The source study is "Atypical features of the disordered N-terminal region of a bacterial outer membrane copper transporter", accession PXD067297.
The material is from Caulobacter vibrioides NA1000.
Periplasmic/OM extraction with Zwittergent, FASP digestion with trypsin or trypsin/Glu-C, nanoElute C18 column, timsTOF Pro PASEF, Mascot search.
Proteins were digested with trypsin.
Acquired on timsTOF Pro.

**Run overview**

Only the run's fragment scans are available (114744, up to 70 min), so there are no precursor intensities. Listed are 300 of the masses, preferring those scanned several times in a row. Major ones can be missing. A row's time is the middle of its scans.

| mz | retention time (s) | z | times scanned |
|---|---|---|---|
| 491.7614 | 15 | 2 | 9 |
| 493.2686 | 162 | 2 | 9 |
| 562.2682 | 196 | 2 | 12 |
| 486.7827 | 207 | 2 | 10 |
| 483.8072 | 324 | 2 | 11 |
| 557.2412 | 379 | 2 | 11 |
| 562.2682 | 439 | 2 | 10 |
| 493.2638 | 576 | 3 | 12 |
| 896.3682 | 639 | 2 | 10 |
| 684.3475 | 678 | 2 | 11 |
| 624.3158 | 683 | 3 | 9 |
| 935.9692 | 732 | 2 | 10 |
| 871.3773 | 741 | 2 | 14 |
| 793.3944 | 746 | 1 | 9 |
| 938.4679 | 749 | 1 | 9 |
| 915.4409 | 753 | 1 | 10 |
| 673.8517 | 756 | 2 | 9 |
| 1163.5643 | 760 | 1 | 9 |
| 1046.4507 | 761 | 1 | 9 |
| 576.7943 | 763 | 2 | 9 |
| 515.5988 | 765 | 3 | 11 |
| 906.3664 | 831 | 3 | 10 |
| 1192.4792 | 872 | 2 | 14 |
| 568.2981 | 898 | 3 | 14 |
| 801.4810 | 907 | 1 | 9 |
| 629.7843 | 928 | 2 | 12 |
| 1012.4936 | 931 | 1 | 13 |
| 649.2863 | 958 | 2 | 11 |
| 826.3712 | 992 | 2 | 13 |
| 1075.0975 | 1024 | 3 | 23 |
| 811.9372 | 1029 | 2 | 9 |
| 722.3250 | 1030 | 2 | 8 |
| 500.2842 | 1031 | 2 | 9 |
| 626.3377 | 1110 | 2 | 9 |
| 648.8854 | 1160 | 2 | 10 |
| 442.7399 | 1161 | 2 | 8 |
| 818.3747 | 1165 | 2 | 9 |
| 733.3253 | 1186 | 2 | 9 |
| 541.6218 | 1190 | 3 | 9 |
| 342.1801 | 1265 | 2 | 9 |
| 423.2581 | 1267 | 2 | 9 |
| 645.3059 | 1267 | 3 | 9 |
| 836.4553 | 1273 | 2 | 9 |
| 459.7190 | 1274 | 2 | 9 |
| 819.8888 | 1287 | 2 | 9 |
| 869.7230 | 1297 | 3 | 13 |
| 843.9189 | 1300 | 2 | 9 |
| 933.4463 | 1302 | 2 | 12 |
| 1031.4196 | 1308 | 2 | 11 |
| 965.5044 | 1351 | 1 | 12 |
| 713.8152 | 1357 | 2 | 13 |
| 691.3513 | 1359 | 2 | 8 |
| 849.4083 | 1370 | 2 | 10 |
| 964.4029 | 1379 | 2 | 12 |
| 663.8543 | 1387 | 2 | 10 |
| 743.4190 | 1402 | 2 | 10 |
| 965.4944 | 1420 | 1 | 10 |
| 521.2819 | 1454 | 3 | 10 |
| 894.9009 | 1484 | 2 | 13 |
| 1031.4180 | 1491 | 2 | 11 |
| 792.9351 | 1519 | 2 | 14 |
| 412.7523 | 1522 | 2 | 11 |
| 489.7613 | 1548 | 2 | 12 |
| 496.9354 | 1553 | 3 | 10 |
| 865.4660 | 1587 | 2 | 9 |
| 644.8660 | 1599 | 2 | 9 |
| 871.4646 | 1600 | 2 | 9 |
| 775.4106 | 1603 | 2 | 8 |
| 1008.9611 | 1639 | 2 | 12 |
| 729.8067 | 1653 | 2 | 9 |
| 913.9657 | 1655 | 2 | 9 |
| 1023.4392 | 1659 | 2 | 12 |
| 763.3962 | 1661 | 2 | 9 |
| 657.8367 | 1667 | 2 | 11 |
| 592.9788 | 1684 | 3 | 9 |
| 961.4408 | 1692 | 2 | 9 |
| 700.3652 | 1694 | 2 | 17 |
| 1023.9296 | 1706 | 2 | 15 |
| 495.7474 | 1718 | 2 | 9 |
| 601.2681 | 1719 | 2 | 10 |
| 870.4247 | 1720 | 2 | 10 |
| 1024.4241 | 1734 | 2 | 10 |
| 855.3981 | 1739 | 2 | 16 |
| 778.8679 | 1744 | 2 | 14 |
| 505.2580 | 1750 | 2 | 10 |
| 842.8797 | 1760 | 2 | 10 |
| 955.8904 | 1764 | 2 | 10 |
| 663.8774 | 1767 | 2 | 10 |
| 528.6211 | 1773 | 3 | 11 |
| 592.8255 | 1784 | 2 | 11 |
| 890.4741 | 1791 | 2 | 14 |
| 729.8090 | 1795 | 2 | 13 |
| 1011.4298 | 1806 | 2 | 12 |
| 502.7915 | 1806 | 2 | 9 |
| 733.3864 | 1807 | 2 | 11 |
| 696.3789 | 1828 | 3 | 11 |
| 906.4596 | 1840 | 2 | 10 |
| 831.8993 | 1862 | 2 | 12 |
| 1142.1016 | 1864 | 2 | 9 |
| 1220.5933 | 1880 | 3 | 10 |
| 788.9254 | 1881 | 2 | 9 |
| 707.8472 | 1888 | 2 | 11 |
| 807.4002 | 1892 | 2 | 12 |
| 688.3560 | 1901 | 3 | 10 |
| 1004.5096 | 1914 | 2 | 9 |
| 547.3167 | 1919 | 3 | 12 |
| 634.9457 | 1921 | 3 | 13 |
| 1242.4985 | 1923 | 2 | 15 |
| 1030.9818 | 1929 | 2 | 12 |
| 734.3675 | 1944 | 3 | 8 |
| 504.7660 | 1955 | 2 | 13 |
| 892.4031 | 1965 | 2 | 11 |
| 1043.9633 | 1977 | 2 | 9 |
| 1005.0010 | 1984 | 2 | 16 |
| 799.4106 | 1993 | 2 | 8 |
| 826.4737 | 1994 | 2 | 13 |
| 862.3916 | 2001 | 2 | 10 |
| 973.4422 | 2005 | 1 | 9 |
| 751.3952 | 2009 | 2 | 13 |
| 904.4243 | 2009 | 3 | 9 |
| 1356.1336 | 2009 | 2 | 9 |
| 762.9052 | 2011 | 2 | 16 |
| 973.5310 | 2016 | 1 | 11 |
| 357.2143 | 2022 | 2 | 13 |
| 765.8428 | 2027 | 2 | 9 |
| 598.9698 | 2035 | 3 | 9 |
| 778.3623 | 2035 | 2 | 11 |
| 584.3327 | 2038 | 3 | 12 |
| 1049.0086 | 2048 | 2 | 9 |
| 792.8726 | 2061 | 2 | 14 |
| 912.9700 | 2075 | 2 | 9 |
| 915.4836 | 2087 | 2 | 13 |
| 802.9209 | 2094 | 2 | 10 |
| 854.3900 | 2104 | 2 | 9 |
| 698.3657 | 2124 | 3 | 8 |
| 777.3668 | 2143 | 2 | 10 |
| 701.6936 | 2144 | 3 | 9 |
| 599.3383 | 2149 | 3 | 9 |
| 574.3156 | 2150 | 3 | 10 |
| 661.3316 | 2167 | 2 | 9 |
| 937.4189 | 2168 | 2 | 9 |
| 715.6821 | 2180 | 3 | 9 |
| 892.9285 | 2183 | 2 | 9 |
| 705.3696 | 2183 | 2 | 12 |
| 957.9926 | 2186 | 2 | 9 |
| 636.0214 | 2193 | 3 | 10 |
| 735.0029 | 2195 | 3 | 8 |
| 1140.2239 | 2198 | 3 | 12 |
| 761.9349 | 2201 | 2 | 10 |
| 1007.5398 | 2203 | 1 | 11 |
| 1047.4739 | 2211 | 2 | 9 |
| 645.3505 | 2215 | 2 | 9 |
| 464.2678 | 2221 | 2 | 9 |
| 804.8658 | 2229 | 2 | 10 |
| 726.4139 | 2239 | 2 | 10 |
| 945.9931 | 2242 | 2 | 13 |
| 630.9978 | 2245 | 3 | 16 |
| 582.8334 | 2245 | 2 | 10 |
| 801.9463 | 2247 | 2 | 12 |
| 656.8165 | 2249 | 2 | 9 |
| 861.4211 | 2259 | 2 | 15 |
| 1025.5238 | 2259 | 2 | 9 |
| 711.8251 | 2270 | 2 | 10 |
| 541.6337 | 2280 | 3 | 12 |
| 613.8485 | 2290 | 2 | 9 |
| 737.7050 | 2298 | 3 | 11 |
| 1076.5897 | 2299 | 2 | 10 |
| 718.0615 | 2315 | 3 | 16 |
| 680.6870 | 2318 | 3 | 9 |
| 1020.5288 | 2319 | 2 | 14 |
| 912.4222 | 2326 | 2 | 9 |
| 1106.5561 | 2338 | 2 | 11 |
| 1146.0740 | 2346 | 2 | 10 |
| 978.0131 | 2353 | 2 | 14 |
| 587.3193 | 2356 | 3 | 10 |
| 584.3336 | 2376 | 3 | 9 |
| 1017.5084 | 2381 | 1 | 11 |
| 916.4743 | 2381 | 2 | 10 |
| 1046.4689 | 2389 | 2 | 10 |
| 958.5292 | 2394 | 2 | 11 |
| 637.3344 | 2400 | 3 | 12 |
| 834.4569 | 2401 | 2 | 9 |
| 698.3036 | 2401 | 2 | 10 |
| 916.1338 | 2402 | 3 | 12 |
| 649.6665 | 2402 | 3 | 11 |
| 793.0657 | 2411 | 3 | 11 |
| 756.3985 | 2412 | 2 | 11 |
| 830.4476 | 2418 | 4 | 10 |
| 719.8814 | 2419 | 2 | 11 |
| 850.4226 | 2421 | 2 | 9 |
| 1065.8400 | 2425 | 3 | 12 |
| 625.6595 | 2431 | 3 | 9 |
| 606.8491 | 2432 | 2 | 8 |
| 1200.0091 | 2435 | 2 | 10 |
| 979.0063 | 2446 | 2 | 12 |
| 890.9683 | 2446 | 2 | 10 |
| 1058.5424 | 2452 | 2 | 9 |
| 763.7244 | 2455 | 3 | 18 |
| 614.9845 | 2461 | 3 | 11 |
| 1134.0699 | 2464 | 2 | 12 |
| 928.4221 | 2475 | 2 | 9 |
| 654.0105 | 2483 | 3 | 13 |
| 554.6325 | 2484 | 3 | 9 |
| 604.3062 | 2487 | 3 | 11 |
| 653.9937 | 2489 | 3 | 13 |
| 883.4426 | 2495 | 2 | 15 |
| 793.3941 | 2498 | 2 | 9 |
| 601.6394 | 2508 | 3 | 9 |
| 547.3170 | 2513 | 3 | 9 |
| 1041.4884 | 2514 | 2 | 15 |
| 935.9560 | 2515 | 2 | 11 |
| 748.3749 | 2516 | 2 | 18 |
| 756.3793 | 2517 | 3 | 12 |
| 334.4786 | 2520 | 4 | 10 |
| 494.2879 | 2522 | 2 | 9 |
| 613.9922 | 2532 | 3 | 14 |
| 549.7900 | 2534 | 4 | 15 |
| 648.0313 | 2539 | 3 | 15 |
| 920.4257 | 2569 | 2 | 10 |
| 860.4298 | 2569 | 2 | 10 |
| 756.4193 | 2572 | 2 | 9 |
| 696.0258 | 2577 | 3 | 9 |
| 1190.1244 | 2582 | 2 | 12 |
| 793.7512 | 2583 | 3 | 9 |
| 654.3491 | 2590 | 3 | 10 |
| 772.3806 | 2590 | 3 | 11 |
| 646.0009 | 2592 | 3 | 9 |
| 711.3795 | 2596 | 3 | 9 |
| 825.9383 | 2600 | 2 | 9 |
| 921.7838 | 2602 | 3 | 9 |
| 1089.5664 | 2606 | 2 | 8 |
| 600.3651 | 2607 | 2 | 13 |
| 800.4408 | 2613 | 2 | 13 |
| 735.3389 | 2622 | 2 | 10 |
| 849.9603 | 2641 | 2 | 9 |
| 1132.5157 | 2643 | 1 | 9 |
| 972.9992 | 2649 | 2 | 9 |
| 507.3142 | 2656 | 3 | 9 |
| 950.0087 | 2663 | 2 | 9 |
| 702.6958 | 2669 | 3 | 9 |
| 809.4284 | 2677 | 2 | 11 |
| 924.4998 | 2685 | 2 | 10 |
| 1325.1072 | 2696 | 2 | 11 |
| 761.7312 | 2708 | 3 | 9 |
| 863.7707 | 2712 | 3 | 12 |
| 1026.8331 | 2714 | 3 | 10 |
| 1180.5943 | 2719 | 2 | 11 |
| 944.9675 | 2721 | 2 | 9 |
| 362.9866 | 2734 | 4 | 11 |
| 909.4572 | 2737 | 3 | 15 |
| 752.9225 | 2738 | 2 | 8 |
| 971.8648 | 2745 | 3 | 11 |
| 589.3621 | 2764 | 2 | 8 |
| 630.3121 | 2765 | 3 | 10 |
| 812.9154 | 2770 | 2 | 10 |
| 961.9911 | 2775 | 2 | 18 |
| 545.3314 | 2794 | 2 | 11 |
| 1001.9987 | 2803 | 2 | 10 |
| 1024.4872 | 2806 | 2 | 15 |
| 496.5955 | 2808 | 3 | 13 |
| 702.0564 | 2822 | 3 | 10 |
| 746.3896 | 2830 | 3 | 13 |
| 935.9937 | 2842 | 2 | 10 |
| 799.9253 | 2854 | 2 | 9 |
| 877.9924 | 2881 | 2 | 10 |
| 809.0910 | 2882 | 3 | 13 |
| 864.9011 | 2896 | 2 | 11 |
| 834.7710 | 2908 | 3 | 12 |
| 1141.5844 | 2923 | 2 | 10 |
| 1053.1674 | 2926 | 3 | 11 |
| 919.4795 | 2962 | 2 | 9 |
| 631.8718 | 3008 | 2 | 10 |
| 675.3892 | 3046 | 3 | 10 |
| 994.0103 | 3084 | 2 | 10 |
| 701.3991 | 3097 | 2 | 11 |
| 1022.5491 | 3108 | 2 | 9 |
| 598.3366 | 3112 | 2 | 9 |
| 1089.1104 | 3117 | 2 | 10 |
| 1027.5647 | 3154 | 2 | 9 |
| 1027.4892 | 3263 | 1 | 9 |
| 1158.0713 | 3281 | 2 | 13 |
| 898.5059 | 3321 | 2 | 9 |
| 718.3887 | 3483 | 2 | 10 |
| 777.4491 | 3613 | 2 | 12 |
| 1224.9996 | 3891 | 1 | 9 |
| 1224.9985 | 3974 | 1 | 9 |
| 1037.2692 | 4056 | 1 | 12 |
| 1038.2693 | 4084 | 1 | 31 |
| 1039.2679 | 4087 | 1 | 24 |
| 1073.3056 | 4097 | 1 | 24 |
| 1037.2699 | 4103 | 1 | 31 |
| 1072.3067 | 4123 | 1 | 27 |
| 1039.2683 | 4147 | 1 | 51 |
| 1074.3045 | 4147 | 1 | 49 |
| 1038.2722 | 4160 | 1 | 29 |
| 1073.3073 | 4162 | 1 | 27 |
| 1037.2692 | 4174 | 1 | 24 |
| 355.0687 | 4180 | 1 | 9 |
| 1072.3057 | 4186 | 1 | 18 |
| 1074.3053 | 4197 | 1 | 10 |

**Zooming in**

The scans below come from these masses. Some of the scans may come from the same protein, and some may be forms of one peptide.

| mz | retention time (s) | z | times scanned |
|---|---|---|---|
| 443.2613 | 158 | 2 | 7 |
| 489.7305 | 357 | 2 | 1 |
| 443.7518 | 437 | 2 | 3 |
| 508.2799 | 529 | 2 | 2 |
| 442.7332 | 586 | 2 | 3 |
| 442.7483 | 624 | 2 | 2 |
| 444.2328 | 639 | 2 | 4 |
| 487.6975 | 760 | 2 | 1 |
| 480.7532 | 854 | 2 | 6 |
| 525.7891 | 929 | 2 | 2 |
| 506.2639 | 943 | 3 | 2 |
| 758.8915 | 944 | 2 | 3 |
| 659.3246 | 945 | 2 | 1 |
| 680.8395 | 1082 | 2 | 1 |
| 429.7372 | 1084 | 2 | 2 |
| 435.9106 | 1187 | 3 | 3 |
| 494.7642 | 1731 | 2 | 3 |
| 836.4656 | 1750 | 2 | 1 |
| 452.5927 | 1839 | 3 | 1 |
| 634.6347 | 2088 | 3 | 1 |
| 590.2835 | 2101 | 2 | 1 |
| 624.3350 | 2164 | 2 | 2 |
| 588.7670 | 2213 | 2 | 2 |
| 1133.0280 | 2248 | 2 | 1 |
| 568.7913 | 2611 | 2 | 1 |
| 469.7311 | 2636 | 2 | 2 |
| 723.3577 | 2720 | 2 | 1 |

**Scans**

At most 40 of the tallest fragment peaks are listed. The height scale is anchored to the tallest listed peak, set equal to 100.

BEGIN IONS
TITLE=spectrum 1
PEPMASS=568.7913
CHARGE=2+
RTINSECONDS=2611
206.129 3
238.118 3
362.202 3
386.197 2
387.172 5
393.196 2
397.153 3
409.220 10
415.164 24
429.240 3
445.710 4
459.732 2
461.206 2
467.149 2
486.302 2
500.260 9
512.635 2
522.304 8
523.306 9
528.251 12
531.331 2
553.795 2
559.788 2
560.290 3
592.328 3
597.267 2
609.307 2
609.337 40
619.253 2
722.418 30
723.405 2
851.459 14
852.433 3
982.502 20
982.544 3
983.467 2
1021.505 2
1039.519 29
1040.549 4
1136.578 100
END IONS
Possible identities:
1. PGMELSLFSR	99%
Protein: Phosphogluconate dehydratase (edd, A0A0H3CB86)
Peak annotations: 409.220 is y3, 522.304 is y4, 609.337 is y5, 722.418 is y6, 851.459 is y7, 982.502 is y8, 1039.519 is y9, 415.164 is b4, 528.251 is b5, 1021.505 is y9-H2O, 397.153 is b4-H2O, 597.267 is b6-H2O, 387.172 is a4, 559.788 is precursor-H2O 2+, 1136.578 is precursor, 461.206 is MELS internal, 560.290 is precursor-H2O 2+ 13C

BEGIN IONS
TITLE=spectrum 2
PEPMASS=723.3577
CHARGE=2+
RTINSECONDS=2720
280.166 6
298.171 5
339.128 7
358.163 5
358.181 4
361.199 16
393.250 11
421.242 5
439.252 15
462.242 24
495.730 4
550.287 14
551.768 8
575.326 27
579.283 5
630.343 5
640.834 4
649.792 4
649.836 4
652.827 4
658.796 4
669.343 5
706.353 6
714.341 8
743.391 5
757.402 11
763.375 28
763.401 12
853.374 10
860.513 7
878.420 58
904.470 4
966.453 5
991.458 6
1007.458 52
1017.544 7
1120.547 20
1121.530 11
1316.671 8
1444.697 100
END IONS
Possible identities:
1. EPVLEDGMLTWR	99%
Protein: Phosphogluconate dehydratase (edd, A0A0H3CB86)
Peak annotations: 361.199 is y2, 462.242 is y3, 575.326 is y4, 763.401 is y6, 878.420 is y7, 1007.458 is y8, 1120.547 is y9, 1316.671 is y11, 439.252 is b4, 495.730 is y8-NH3 2+, 551.768 is y9-H2O 2+, 649.836 is y11-H2O 2+, 421.242 is b4-H2O, 550.287 is b5-H2O, 853.374 is b8-H2O, 966.453 is b9-H2O, 298.171 is a3, 714.341 is precursor-H2O 2+, 358.163 is LED internal

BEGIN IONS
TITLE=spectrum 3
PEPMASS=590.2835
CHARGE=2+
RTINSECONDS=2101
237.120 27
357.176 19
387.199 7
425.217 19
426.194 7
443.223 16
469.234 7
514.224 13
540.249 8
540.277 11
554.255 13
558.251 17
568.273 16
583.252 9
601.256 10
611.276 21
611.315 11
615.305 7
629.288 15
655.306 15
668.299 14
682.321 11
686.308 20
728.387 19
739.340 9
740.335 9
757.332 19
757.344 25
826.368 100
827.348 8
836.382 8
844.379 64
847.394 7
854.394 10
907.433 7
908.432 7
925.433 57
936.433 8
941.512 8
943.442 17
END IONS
Possible identities:
1. SGVGAADAGASVFA	99%
Protein: Phosphogluconate dehydratase (edd, A0A0H3CB86)
Peak annotations: 237.120 is y2, 936.433 is y11, 443.223 is b6, 558.251 is b7, 629.288 is b8, 686.308 is b9, 757.344 is b10, 844.379 is b11, 943.442 is b12, 425.217 is b6-H2O, 540.249 is b7-H2O, 611.276 is b8-H2O, 668.299 is b9-H2O, 739.340 is b10-H2O, 826.368 is b11-H2O, 925.433 is b12-H2O

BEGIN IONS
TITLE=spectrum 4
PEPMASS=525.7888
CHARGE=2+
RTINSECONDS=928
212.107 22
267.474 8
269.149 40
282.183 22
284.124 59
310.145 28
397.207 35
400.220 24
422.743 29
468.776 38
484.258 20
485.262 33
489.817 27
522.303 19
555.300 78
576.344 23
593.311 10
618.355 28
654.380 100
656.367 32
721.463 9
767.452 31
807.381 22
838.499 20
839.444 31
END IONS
Possible identities:
1. DPALVAHTAR	99%
Protein: Conserved hypothetical membrane protein (CCNA_02992, A0A0H3CB56)
Peak annotations: 484.258 is y4, 555.300 is y5, 654.380 is y6, 767.452 is y7, 838.499 is y8, 284.124 is b3, 397.207 is b4, 269.149 is y5-H2O 2+, 282.183 is PAL internal

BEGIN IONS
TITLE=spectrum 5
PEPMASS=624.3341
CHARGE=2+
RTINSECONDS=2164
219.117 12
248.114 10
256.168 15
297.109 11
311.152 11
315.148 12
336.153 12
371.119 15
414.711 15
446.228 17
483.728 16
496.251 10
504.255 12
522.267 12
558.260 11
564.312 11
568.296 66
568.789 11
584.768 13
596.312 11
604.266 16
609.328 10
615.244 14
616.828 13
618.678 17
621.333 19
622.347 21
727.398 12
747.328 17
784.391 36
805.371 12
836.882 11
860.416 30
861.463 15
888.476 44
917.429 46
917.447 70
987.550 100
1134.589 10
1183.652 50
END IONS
Possible identities:
1. IM[+15.9949]VDEATLLAR	90%
Protein: Phosphogluconate dehydratase (edd, A0A0H3CB86)
Peak annotations: 888.476 is y8, 987.550 is y9, 1134.589 is y10, 604.266 is b5

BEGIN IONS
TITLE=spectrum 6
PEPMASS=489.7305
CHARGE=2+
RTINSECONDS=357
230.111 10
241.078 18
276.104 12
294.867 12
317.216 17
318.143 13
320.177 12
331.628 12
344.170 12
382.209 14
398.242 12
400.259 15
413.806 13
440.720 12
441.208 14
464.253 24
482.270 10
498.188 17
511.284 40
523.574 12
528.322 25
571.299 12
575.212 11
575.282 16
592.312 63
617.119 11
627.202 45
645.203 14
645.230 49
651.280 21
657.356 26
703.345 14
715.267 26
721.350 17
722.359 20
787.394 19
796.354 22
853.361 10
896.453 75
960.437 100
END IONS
Possible identities:
1. QEEQM[+15.9949]AVK	99%
Protein: Uncharacterized protein (CCNA_00375, A0A0H3C6P2)
Peak annotations: 317.216 is y3, 464.253 is y4, 592.312 is y5, 721.350 is y6, 575.282 is y5-NH3, 657.356 is y6-CH4SO, 703.345 is y6-H2O, 241.078 is b2-NH3, 498.188 is b4-NH3, 645.230 is b5-NH3, 715.267 is b6-H2O, 230.111 is a2

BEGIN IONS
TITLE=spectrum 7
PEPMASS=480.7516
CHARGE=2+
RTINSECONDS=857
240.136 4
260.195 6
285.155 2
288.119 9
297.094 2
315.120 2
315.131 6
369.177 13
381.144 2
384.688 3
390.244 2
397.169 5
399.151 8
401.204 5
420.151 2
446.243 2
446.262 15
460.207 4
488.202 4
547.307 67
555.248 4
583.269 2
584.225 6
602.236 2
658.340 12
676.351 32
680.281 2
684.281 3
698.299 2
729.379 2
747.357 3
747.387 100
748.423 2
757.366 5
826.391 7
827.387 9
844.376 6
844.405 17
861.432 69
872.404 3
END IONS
Possible identities:
1. VNAETGELK	99%
Protein: Phosphogluconate dehydratase (edd, A0A0H3CB86)
Peak annotations: 260.195 is y2, 446.262 is y4, 547.307 is y5, 676.351 is y6, 747.387 is y7, 861.432 is y8, 285.155 is b3, 658.340 is y6-H2O, 729.379 is y7-H2O, 844.405 is y8-NH3, 397.169 is b4-NH3, 684.281 is b7-NH3, 288.119 is ETG internal, 315.131 is NAE internal, 401.204 is TGEL internal

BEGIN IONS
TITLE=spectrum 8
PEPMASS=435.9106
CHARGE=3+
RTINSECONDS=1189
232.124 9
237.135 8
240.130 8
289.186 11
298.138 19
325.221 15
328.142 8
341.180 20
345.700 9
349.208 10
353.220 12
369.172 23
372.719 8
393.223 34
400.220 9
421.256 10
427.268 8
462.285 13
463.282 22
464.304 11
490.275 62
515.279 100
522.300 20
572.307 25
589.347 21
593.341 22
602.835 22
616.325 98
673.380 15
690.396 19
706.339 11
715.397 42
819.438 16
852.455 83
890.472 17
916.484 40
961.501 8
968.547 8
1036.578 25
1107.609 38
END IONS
Possible identities:
1. TPAAIHVTPEAAK	99%
Protein: Phosphogluconate dehydratase (edd, A0A0H3CB86)
Peak annotations: 289.186 is y3, 515.279 is y5, 616.325 is y6, 715.397 is y7, 852.455 is y8, 1036.578 is y10, 1107.609 is y11, 602.835 is y12 2+, 341.180 is b4, 690.396 is b7, 345.700 is b7 2+, 400.220 is y4-H2O, 237.135 is HV internal, 298.138 is PEA internal, 369.172 is PEAA internal, 393.223 is AAIH internal, 421.256 is AIHV internal, 490.275 is PAAIH internal, 589.347 is PAAIHV internal

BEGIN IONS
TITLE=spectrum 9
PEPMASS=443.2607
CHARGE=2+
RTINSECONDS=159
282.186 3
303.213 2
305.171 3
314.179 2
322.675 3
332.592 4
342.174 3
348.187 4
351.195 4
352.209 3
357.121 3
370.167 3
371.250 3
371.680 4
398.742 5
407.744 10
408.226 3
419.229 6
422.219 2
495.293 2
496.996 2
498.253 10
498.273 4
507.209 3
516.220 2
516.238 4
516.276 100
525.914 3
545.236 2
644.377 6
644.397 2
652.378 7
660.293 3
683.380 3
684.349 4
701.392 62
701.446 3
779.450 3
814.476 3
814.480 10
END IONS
Possible identities:
1. ALGKPANSK	99%
Protein: Uncharacterized protein (CCNA_00375, A0A0H3C6P2)
Peak annotations: 348.187 is y3, 419.229 is y4, 516.276 is y5, 644.377 is y6, 701.392 is y7, 351.195 is y7 2+, 814.480 is y8, 407.744 is y8 2+, 652.378 is b7, 498.273 is y5-H2O, 314.179 is y6-NH3 2+, 683.380 is y7-H2O, 398.742 is y8-H2O 2+

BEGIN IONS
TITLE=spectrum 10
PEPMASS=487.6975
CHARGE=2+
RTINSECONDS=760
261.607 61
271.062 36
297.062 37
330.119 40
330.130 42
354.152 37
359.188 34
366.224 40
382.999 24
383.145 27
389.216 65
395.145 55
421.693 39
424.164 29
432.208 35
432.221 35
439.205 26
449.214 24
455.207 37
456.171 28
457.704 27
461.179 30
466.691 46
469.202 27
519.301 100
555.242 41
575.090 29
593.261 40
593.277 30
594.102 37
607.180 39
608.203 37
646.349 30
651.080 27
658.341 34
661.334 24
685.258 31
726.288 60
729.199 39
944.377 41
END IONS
Possible identities: unknown

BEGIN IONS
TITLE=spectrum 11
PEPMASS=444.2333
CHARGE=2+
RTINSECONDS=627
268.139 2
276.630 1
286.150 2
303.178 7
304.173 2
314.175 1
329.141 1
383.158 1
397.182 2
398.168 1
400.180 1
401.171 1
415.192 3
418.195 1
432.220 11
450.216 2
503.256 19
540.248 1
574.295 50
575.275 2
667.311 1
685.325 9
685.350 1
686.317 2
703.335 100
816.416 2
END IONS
Possible identities:
1. AIEAAEQR	99%
Protein: Uncharacterized protein (CCNA_00375, A0A0H3C6P2)
Peak annotations: 303.178 is y2, 432.220 is y3, 503.256 is y4, 574.295 is y5, 703.335 is y6, 816.416 is y7, 314.175 is b3, 286.150 is y2-NH3, 415.192 is y3-NH3, 685.325 is y6-H2O, 686.317 is y6-NH3, 400.180 is AAEQ internal

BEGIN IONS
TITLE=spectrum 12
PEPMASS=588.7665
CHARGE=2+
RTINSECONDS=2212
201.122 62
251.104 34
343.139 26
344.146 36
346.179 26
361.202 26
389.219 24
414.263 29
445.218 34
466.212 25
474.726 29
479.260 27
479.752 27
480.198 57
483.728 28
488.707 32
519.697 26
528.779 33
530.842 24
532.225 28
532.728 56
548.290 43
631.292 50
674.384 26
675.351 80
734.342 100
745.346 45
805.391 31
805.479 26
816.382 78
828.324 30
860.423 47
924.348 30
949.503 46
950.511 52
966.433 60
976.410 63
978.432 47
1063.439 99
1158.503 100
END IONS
Possible identities:
1. LSC[+57.0215]ANWAHAF	99%
Protein: Phosphogluconate dehydratase (edd, A0A0H3CB86)
Peak annotations: 445.218 is y4, 631.292 is y5, 745.346 is y6, 816.382 is y7, 976.410 is y8, 488.707 is y8 2+, 1063.439 is y9, 532.225 is y9 2+, 201.122 is b2, 480.198 is y8-NH3 2+, 343.139 is b3-H2O

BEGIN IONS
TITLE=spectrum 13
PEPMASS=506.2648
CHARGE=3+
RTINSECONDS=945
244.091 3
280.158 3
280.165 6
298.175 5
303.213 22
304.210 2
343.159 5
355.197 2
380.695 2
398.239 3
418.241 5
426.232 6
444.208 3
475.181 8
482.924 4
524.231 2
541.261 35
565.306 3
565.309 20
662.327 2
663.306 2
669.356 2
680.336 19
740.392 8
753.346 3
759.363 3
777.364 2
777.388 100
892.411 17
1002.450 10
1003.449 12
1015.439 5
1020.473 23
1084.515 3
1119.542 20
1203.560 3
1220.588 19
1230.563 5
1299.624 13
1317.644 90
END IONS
Possible identities:
1. AKPTVQDPDFDKR	99%
Protein: Uncharacterized protein (CCNA_00375, A0A0H3C6P2)
Peak annotations: 303.213 is y2, 418.241 is y3, 565.309 is y4, 680.336 is y5, 777.388 is y6, 892.411 is y7, 1020.473 is y8, 1119.542 is y9, 1220.588 is y10, 1317.644 is y11, 398.239 is b4, 740.392 is b7, 662.327 is y5-H2O, 663.306 is y5-NH3, 1003.449 is y8-NH3, 1203.560 is y10-NH3, 1299.624 is y11-H2O, 280.165 is b3-NH3, 244.091 is QD internal, 298.175 is PTV internal, 343.159 is VQD internal, 426.232 is PTVQ internal, 444.208 is TVQD internal, 475.181 is DPDF internal, 541.261 is PTVQD internal

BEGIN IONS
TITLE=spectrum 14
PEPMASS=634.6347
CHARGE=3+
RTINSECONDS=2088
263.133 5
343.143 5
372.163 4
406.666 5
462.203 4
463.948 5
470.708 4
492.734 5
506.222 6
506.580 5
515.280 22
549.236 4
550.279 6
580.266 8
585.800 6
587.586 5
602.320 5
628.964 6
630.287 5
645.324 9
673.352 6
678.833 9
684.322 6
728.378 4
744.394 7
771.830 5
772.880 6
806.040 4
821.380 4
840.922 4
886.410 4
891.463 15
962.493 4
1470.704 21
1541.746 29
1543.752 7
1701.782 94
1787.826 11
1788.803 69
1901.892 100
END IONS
Relative to scan 12, the neutral mass is about 725.36 Da heavier. Shifted by that mass: that scan's y6 to 1470.704 (y14 here), y7 to 1541.746 (y15 here), y8 to 1701.782 (y16 here), y9 to 1788.803 (y17 here).
Possible identities:
1. LSC[+57.0215]ANWAHAFAASPGVDK	99%
Protein: Phosphogluconate dehydratase (edd, A0A0H3CB86)
Peak annotations: 515.280 is y5, 602.320 is y6, 673.352 is y7, 744.394 is y8, 891.463 is y9, 962.493 is y10, 550.279 is y11 2+, 585.800 is y12 2+, 678.833 is y13 2+, 1470.704 is y14, 1541.746 is y15, 1701.782 is y16, 1788.803 is y17, 470.708 is b8 2+, 506.222 is b9 2+, 886.410 is y17-NH3 2+, 343.143 is b3-H2O, 462.203 is b8-NH3 2+, 628.964 is precursor-NH3 3+, 1901.892 is precursor

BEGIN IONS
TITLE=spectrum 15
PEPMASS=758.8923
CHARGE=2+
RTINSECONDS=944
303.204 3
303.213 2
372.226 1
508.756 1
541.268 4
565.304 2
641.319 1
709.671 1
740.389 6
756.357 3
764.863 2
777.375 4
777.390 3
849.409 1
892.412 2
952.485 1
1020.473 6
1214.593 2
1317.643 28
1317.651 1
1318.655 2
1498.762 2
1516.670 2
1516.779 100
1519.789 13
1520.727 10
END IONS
Same neutral mass as scan 13, in a different charge state and at about the same time. Shared peaks include scan 13's b7, y2, y4, y6, y7, y8 and y11.
Possible identities:
1. AKPTVQDPDFDKR	99%
Protein: Uncharacterized protein (CCNA_00375, A0A0H3C6P2)
Peak annotations: 303.213 is y2, 565.304 is y4, 777.390 is y6, 892.412 is y7, 1020.473 is y8, 1317.643 is y11, 740.389 is b7, 952.485 is b9, 541.268 is b10-H2O 2+, 1516.779 is precursor, 1318.655 is y11 13C

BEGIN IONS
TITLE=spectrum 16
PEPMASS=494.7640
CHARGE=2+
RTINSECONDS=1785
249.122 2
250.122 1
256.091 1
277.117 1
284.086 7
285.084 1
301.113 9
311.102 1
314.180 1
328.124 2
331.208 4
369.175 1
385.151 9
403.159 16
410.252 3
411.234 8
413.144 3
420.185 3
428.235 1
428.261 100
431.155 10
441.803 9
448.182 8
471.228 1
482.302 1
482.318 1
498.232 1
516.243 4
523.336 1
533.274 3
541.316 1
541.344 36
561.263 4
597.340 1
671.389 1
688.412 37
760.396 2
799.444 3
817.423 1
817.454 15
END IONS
Possible identities:
1. GNEFIPVGR	99%
Protein: Phosphogluconate dehydratase (edd, A0A0H3CB86)
Peak annotations: 331.208 is y3, 428.261 is y4, 541.344 is y5, 688.412 is y6, 817.454 is y7, 301.113 is b3, 448.182 is b4, 561.263 is b5, 314.180 is y3-NH3, 410.252 is y4-H2O, 411.234 is y4-NH3, 671.389 is y6-NH3, 799.444 is y7-H2O, 284.086 is b3-NH3, 431.155 is b4-NH3, 420.185 is a4, 533.274 is a5, 249.122 is EF-CO internal, 277.117 is EF internal

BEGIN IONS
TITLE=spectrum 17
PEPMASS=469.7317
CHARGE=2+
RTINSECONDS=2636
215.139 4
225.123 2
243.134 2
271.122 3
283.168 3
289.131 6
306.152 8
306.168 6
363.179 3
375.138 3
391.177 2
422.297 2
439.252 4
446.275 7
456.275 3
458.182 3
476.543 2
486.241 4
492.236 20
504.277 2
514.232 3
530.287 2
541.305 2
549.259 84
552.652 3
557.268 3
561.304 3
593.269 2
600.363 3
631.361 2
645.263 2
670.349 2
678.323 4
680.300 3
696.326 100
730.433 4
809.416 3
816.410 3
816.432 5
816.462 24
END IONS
Possible identities:
1. ELFGWMR	99%
Protein: Phosphogluconate dehydratase (edd, A0A0H3CB86)
Peak annotations: 492.236 is y3, 549.259 is y4, 696.326 is y5, 809.416 is y6, 243.134 is b2, 289.131 is y2-NH3, 225.123 is b2-H2O, 215.139 is a2, 391.177 is FGW internal

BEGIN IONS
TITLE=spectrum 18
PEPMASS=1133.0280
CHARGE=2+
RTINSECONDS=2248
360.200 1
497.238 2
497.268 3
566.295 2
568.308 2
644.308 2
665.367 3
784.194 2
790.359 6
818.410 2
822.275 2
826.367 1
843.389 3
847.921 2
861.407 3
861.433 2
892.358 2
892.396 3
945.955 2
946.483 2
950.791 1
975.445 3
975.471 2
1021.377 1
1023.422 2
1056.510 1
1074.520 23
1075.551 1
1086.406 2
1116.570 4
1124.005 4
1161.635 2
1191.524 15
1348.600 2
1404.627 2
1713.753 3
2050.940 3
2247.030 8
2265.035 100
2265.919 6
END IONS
Possible identities:
1. DVGATAQFAGGVPAMC[+57.0215]DGVTQGR	90%
Protein: Phosphogluconate dehydratase (edd, A0A0H3CB86)
Peak annotations: 360.200 is y3, 892.396 is y8, 1023.422 is y9, 1191.524 is y11, 1404.627 is y14, 2050.940 is y21, 790.359 is b8, 861.407 is b9, 975.445 is b11, 1074.520 is b12, 497.238 is b6-H2O, 843.389 is b9-H2O, 1056.510 is b12-H2O, 1124.005 is precursor-H2O 2+, 2265.035 is precursor

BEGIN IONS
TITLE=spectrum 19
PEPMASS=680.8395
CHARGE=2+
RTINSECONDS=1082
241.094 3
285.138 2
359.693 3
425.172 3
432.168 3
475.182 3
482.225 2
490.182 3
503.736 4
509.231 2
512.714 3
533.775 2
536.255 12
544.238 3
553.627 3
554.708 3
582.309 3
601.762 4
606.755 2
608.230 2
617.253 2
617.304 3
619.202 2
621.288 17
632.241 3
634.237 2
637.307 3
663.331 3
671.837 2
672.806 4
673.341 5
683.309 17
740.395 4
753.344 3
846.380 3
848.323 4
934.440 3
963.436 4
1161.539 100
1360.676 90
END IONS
Compared with scan 15, the neutral mass is about 156.11 Da lighter. Shared peaks include that scan's b7. Shifted by that mass: that scan's y6 to 621.288 (y5 here), y11 to 1161.539 (y10 here).
Possible identities:
1. AKPTVQDPDFDK	90%
Protein: Uncharacterized protein (CCNA_00375, A0A0H3C6P2)
Peak annotations: 621.288 is y5, 963.436 is y8, 482.225 is y8 2+, 1161.539 is y10, 740.395 is b7, 671.837 is precursor-H2O 2+, 1360.676 is precursor, 475.182 is DPDF internal

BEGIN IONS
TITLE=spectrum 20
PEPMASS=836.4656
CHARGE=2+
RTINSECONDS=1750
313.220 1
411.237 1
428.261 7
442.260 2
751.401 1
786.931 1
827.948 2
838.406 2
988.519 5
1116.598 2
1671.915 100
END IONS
Possible identities:
1. VAAVTNKGNEFIPVGR	90%
Protein: Phosphogluconate dehydratase (edd, A0A0H3CB86)
Peak annotations: 428.261 is y4, 988.519 is y9, 1116.598 is y10, 751.401 is y14 2+, 786.931 is y15 2+, 442.260 is b5, 411.237 is y4-NH3, 827.948 is precursor-NH3 2+, 1671.915 is precursor

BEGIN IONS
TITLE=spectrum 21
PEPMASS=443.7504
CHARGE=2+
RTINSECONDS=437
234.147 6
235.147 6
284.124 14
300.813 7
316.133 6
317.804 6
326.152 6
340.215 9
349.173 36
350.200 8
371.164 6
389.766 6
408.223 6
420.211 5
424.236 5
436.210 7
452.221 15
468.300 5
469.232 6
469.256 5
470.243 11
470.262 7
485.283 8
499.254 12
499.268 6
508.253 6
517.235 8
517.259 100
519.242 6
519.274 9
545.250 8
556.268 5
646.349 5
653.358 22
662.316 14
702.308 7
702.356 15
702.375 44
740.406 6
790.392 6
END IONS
Against scan 9, the neutral mass is about 0.98 Da heavier. Moved by the same mass: scan 9's b7 to 653.358, y3 to 349.173, y4 to 420.211, y5 to 517.259, y7 to 702.375.
Possible identities:
1. ALGKPAN[+0.9840]SK	95%
Protein: Uncharacterized protein (CCNA_00375, A0A0H3C6P2)
Peak annotations: 234.147 is y2, 349.173 is y3, 420.211 is y4, 517.259 is y5, 702.375 is y7, 653.358 is b7, 740.406 is b8, 499.254 is y5-H2O, 284.124 is PAN[+0.9840] internal

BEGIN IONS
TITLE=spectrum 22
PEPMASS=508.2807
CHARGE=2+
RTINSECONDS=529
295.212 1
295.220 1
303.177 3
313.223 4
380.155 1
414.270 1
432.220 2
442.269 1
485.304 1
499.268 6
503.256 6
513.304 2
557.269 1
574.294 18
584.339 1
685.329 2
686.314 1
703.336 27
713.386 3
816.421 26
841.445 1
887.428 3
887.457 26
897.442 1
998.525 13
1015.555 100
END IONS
Compared with scan 11, this peptide measures about 128.09 Da heavier. The peaks in common include scan 11's y2, y3, y4, y5, y6 and y7. Shifted by that mass: that scan's b3 to 442.269 (b4 here).
Possible identities:
1. KAIEAAEQR	99%
Protein: Uncharacterized protein (CCNA_00375, A0A0H3C6P2)
Peak annotations: 303.177 is y2, 432.220 is y3, 503.256 is y4, 574.294 is y5, 703.336 is y6, 816.421 is y7, 887.457 is y8, 313.223 is b3, 442.269 is b4, 513.304 is b5, 584.339 is b6, 713.386 is b7, 841.445 is b8, 557.269 is y5-NH3, 685.329 is y6-H2O, 686.314 is y6-NH3, 295.212 is b3-H2O, 414.270 is a4, 1015.555 is precursor

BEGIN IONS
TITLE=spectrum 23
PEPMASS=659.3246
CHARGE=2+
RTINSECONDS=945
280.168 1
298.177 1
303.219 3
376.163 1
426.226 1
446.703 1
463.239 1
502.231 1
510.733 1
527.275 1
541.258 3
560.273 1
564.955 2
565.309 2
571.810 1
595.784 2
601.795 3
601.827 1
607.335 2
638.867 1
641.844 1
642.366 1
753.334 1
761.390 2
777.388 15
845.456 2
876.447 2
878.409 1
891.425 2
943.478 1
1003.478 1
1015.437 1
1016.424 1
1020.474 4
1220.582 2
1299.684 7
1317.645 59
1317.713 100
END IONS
Against scan 15, the neutral mass is about 199.14 Da lighter. Recurring here: scan 15's y2, y4, y6 and y8. Shifted by that mass: that scan's b7 to 541.258 (b5 here), b9 to 753.334 (b7 here).
Possible identities:
1. PTVQDPDFDKR	99%
Protein: Uncharacterized protein (CCNA_00375, A0A0H3C6P2)
Peak annotations: 303.219 is y2, 565.309 is y4, 777.388 is y6, 446.703 is y7 2+, 1020.474 is y8, 510.733 is y8 2+, 560.273 is y9 2+, 1220.582 is y10, 298.177 is b3, 541.258 is b5, 753.334 is b7, 1015.437 is b9, 502.231 is y8-NH3 2+, 601.795 is y10-H2O 2+, 280.168 is b3-H2O, 1317.645 is precursor

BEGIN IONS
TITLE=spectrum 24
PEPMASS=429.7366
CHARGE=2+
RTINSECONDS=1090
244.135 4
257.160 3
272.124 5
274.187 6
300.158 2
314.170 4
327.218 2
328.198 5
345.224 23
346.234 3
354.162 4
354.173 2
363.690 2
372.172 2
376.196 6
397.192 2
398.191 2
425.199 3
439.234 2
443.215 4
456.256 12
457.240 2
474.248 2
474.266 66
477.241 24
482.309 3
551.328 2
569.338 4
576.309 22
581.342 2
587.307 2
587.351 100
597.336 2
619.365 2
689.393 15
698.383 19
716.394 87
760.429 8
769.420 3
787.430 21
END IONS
Possible identities:
1. AAELEAVR	99%
Protein: Uncharacterized protein (CCNA_00375, A0A0H3C6P2)
Peak annotations: 274.187 is y2, 345.224 is y3, 474.266 is y4, 587.351 is y5, 716.394 is y6, 787.430 is y7, 272.124 is b3, 257.160 is y2-NH3, 328.198 is y3-NH3, 456.256 is y4-H2O, 457.240 is y4-NH3, 569.338 is y5-H2O, 698.383 is y6-H2O, 769.420 is y7-H2O, 314.170 is AEL internal, 443.215 is AELE internal

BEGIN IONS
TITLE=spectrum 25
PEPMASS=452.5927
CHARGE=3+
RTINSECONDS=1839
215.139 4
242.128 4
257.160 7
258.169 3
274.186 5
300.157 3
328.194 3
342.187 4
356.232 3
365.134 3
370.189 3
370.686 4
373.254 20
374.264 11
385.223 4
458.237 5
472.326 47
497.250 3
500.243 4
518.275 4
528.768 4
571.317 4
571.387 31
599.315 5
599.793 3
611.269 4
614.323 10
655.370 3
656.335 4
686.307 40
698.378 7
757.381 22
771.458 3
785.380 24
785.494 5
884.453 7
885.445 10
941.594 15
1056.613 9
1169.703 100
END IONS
Possible identities:
1. GELDRDVVVVVR	99%
Protein: Phosphogluconate dehydratase (edd, A0A0H3CB86)
Peak annotations: 274.186 is y2, 373.254 is y3, 472.326 is y4, 571.387 is y5, 785.494 is y7, 941.594 is y8, 1056.613 is y9, 1169.703 is y10, 300.157 is b3, 686.307 is b6, 785.380 is b7, 884.453 is b8, 257.160 is y2-NH3, 356.232 is y3-NH3, 757.381 is a7, 385.223 is LDR internal

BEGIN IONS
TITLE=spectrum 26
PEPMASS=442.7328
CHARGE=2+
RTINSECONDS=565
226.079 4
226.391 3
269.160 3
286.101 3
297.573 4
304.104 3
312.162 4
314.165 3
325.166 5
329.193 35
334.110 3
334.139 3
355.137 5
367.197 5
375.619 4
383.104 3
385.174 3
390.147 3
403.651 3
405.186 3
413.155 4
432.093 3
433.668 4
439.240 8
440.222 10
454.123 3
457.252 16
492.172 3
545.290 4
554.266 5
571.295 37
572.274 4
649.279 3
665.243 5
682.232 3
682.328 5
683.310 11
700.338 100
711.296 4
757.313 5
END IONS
Possible identities:
1. AIENQPGR	99%
Protein: Phosphogluconate dehydratase (edd, A0A0H3CB86)
Peak annotations: 329.193 is y3, 457.252 is y4, 571.295 is y5, 700.338 is y6, 439.240 is y4-H2O, 440.222 is y4-NH3, 554.266 is y5-NH3, 682.328 is y6-H2O, 683.310 is y6-NH3

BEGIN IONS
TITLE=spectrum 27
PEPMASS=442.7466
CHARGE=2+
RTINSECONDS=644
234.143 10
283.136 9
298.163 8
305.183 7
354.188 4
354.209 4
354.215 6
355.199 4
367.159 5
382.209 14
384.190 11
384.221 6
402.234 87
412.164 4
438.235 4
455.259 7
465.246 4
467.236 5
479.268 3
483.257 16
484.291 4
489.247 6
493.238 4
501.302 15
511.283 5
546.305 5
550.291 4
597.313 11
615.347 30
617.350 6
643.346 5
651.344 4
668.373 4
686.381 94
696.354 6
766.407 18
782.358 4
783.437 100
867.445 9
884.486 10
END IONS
Possible identities:
1. TPANVPASK	99%
Protein: Phosphogluconate dehydratase (edd, A0A0H3CB86)
Peak annotations: 234.143 is y2, 305.183 is y3, 402.234 is y4, 501.302 is y5, 615.347 is y6, 686.381 is y7, 783.437 is y8, 384.190 is b4, 483.257 is b5, 651.344 is b7, 384.221 is y4-H2O, 668.373 is y7-H2O, 766.407 is y8-NH3, 367.159 is b4-NH3, 465.246 is b5-H2O, 455.259 is a5, 884.486 is precursor, 355.199 is VPAS internal, 382.209 is PANV internal

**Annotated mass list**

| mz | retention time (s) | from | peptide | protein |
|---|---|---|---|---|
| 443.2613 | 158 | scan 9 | ALGKPANSK | Uncharacterized protein (A0A0H3C6P2) |
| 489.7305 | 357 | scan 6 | QEEQM[+15.9949]AVK | Uncharacterized protein (A0A0H3C6P2) |
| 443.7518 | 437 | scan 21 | ALGKPAN[+0.9840]SK | Uncharacterized protein (A0A0H3C6P2) |
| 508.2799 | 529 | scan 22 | KAIEAAEQR | Uncharacterized protein (A0A0H3C6P2) |
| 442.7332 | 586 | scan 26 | AIENQPGR | edd |
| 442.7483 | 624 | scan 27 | TPANVPASK | edd |
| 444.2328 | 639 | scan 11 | AIEAAEQR | Uncharacterized protein (A0A0H3C6P2) |
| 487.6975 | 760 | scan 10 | unassigned | - |
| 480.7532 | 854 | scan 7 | VNAETGELK | edd |
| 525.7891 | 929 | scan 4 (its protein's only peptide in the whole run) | DPALVAHTAR | Conserved hypothetical membrane protein (A0A0H3CB56) (rests on one peptide) |
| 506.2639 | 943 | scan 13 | AKPTVQDPDFDKR | Uncharacterized protein (A0A0H3C6P2) |
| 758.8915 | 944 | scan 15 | AKPTVQDPDFDKR | Uncharacterized protein (A0A0H3C6P2) |
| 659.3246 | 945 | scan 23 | PTVQDPDFDKR | Uncharacterized protein (A0A0H3C6P2) |
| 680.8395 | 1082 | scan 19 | AKPTVQDPDFDK | Uncharacterized protein (A0A0H3C6P2) |
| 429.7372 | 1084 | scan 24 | AAELEAVR | Uncharacterized protein (A0A0H3C6P2) |
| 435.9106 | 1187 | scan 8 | TPAAIHVTPEAAK | edd |
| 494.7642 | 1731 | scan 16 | GNEFIPVGR | edd |
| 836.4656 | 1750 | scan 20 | VAAVTNKGNEFIPVGR | edd |
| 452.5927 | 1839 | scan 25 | GELDRDVVVVVR | edd |
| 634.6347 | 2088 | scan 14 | LSC[+57.0215]ANWAHAFAASPGVDK | edd |
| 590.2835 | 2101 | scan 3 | SGVGAADAGASVFA | edd |
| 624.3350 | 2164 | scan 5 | IM[+15.9949]VDEATLLAR | edd |
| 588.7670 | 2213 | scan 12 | LSC[+57.0215]ANWAHAF | edd |
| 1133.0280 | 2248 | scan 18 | DVGATAQFAGGVPAMC[+57.0215]DGVTQGR | edd |
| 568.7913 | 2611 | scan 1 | PGMELSLFSR | edd |
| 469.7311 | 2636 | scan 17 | ELFGWMR | edd |
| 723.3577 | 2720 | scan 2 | EPVLEDGMLTWR | edd |

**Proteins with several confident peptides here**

- Scans 1, 2, 3, 5, 7, 8, 12, 14, 16, 17, 18, 20, 25, 26 and 27: 15 peptides of Phosphogluconate dehydratase (edd, A0A0H3CB86). These scans cover residues 32-39, 42-59, 99-131, 267-282, 386-397, 466-477, 521-533, 548-576 and 582-602 of its 602 residues.
- Scans 6, 9, 11, 13, 15, 19, 21, 22, 23 and 24: 8 peptides of Uncharacterized protein (CCNA_00375, A0A0H3C6P2). These scans cover residues 29-41, 46-53, 71-78, 86-94 and 109-117 of its 129 residues.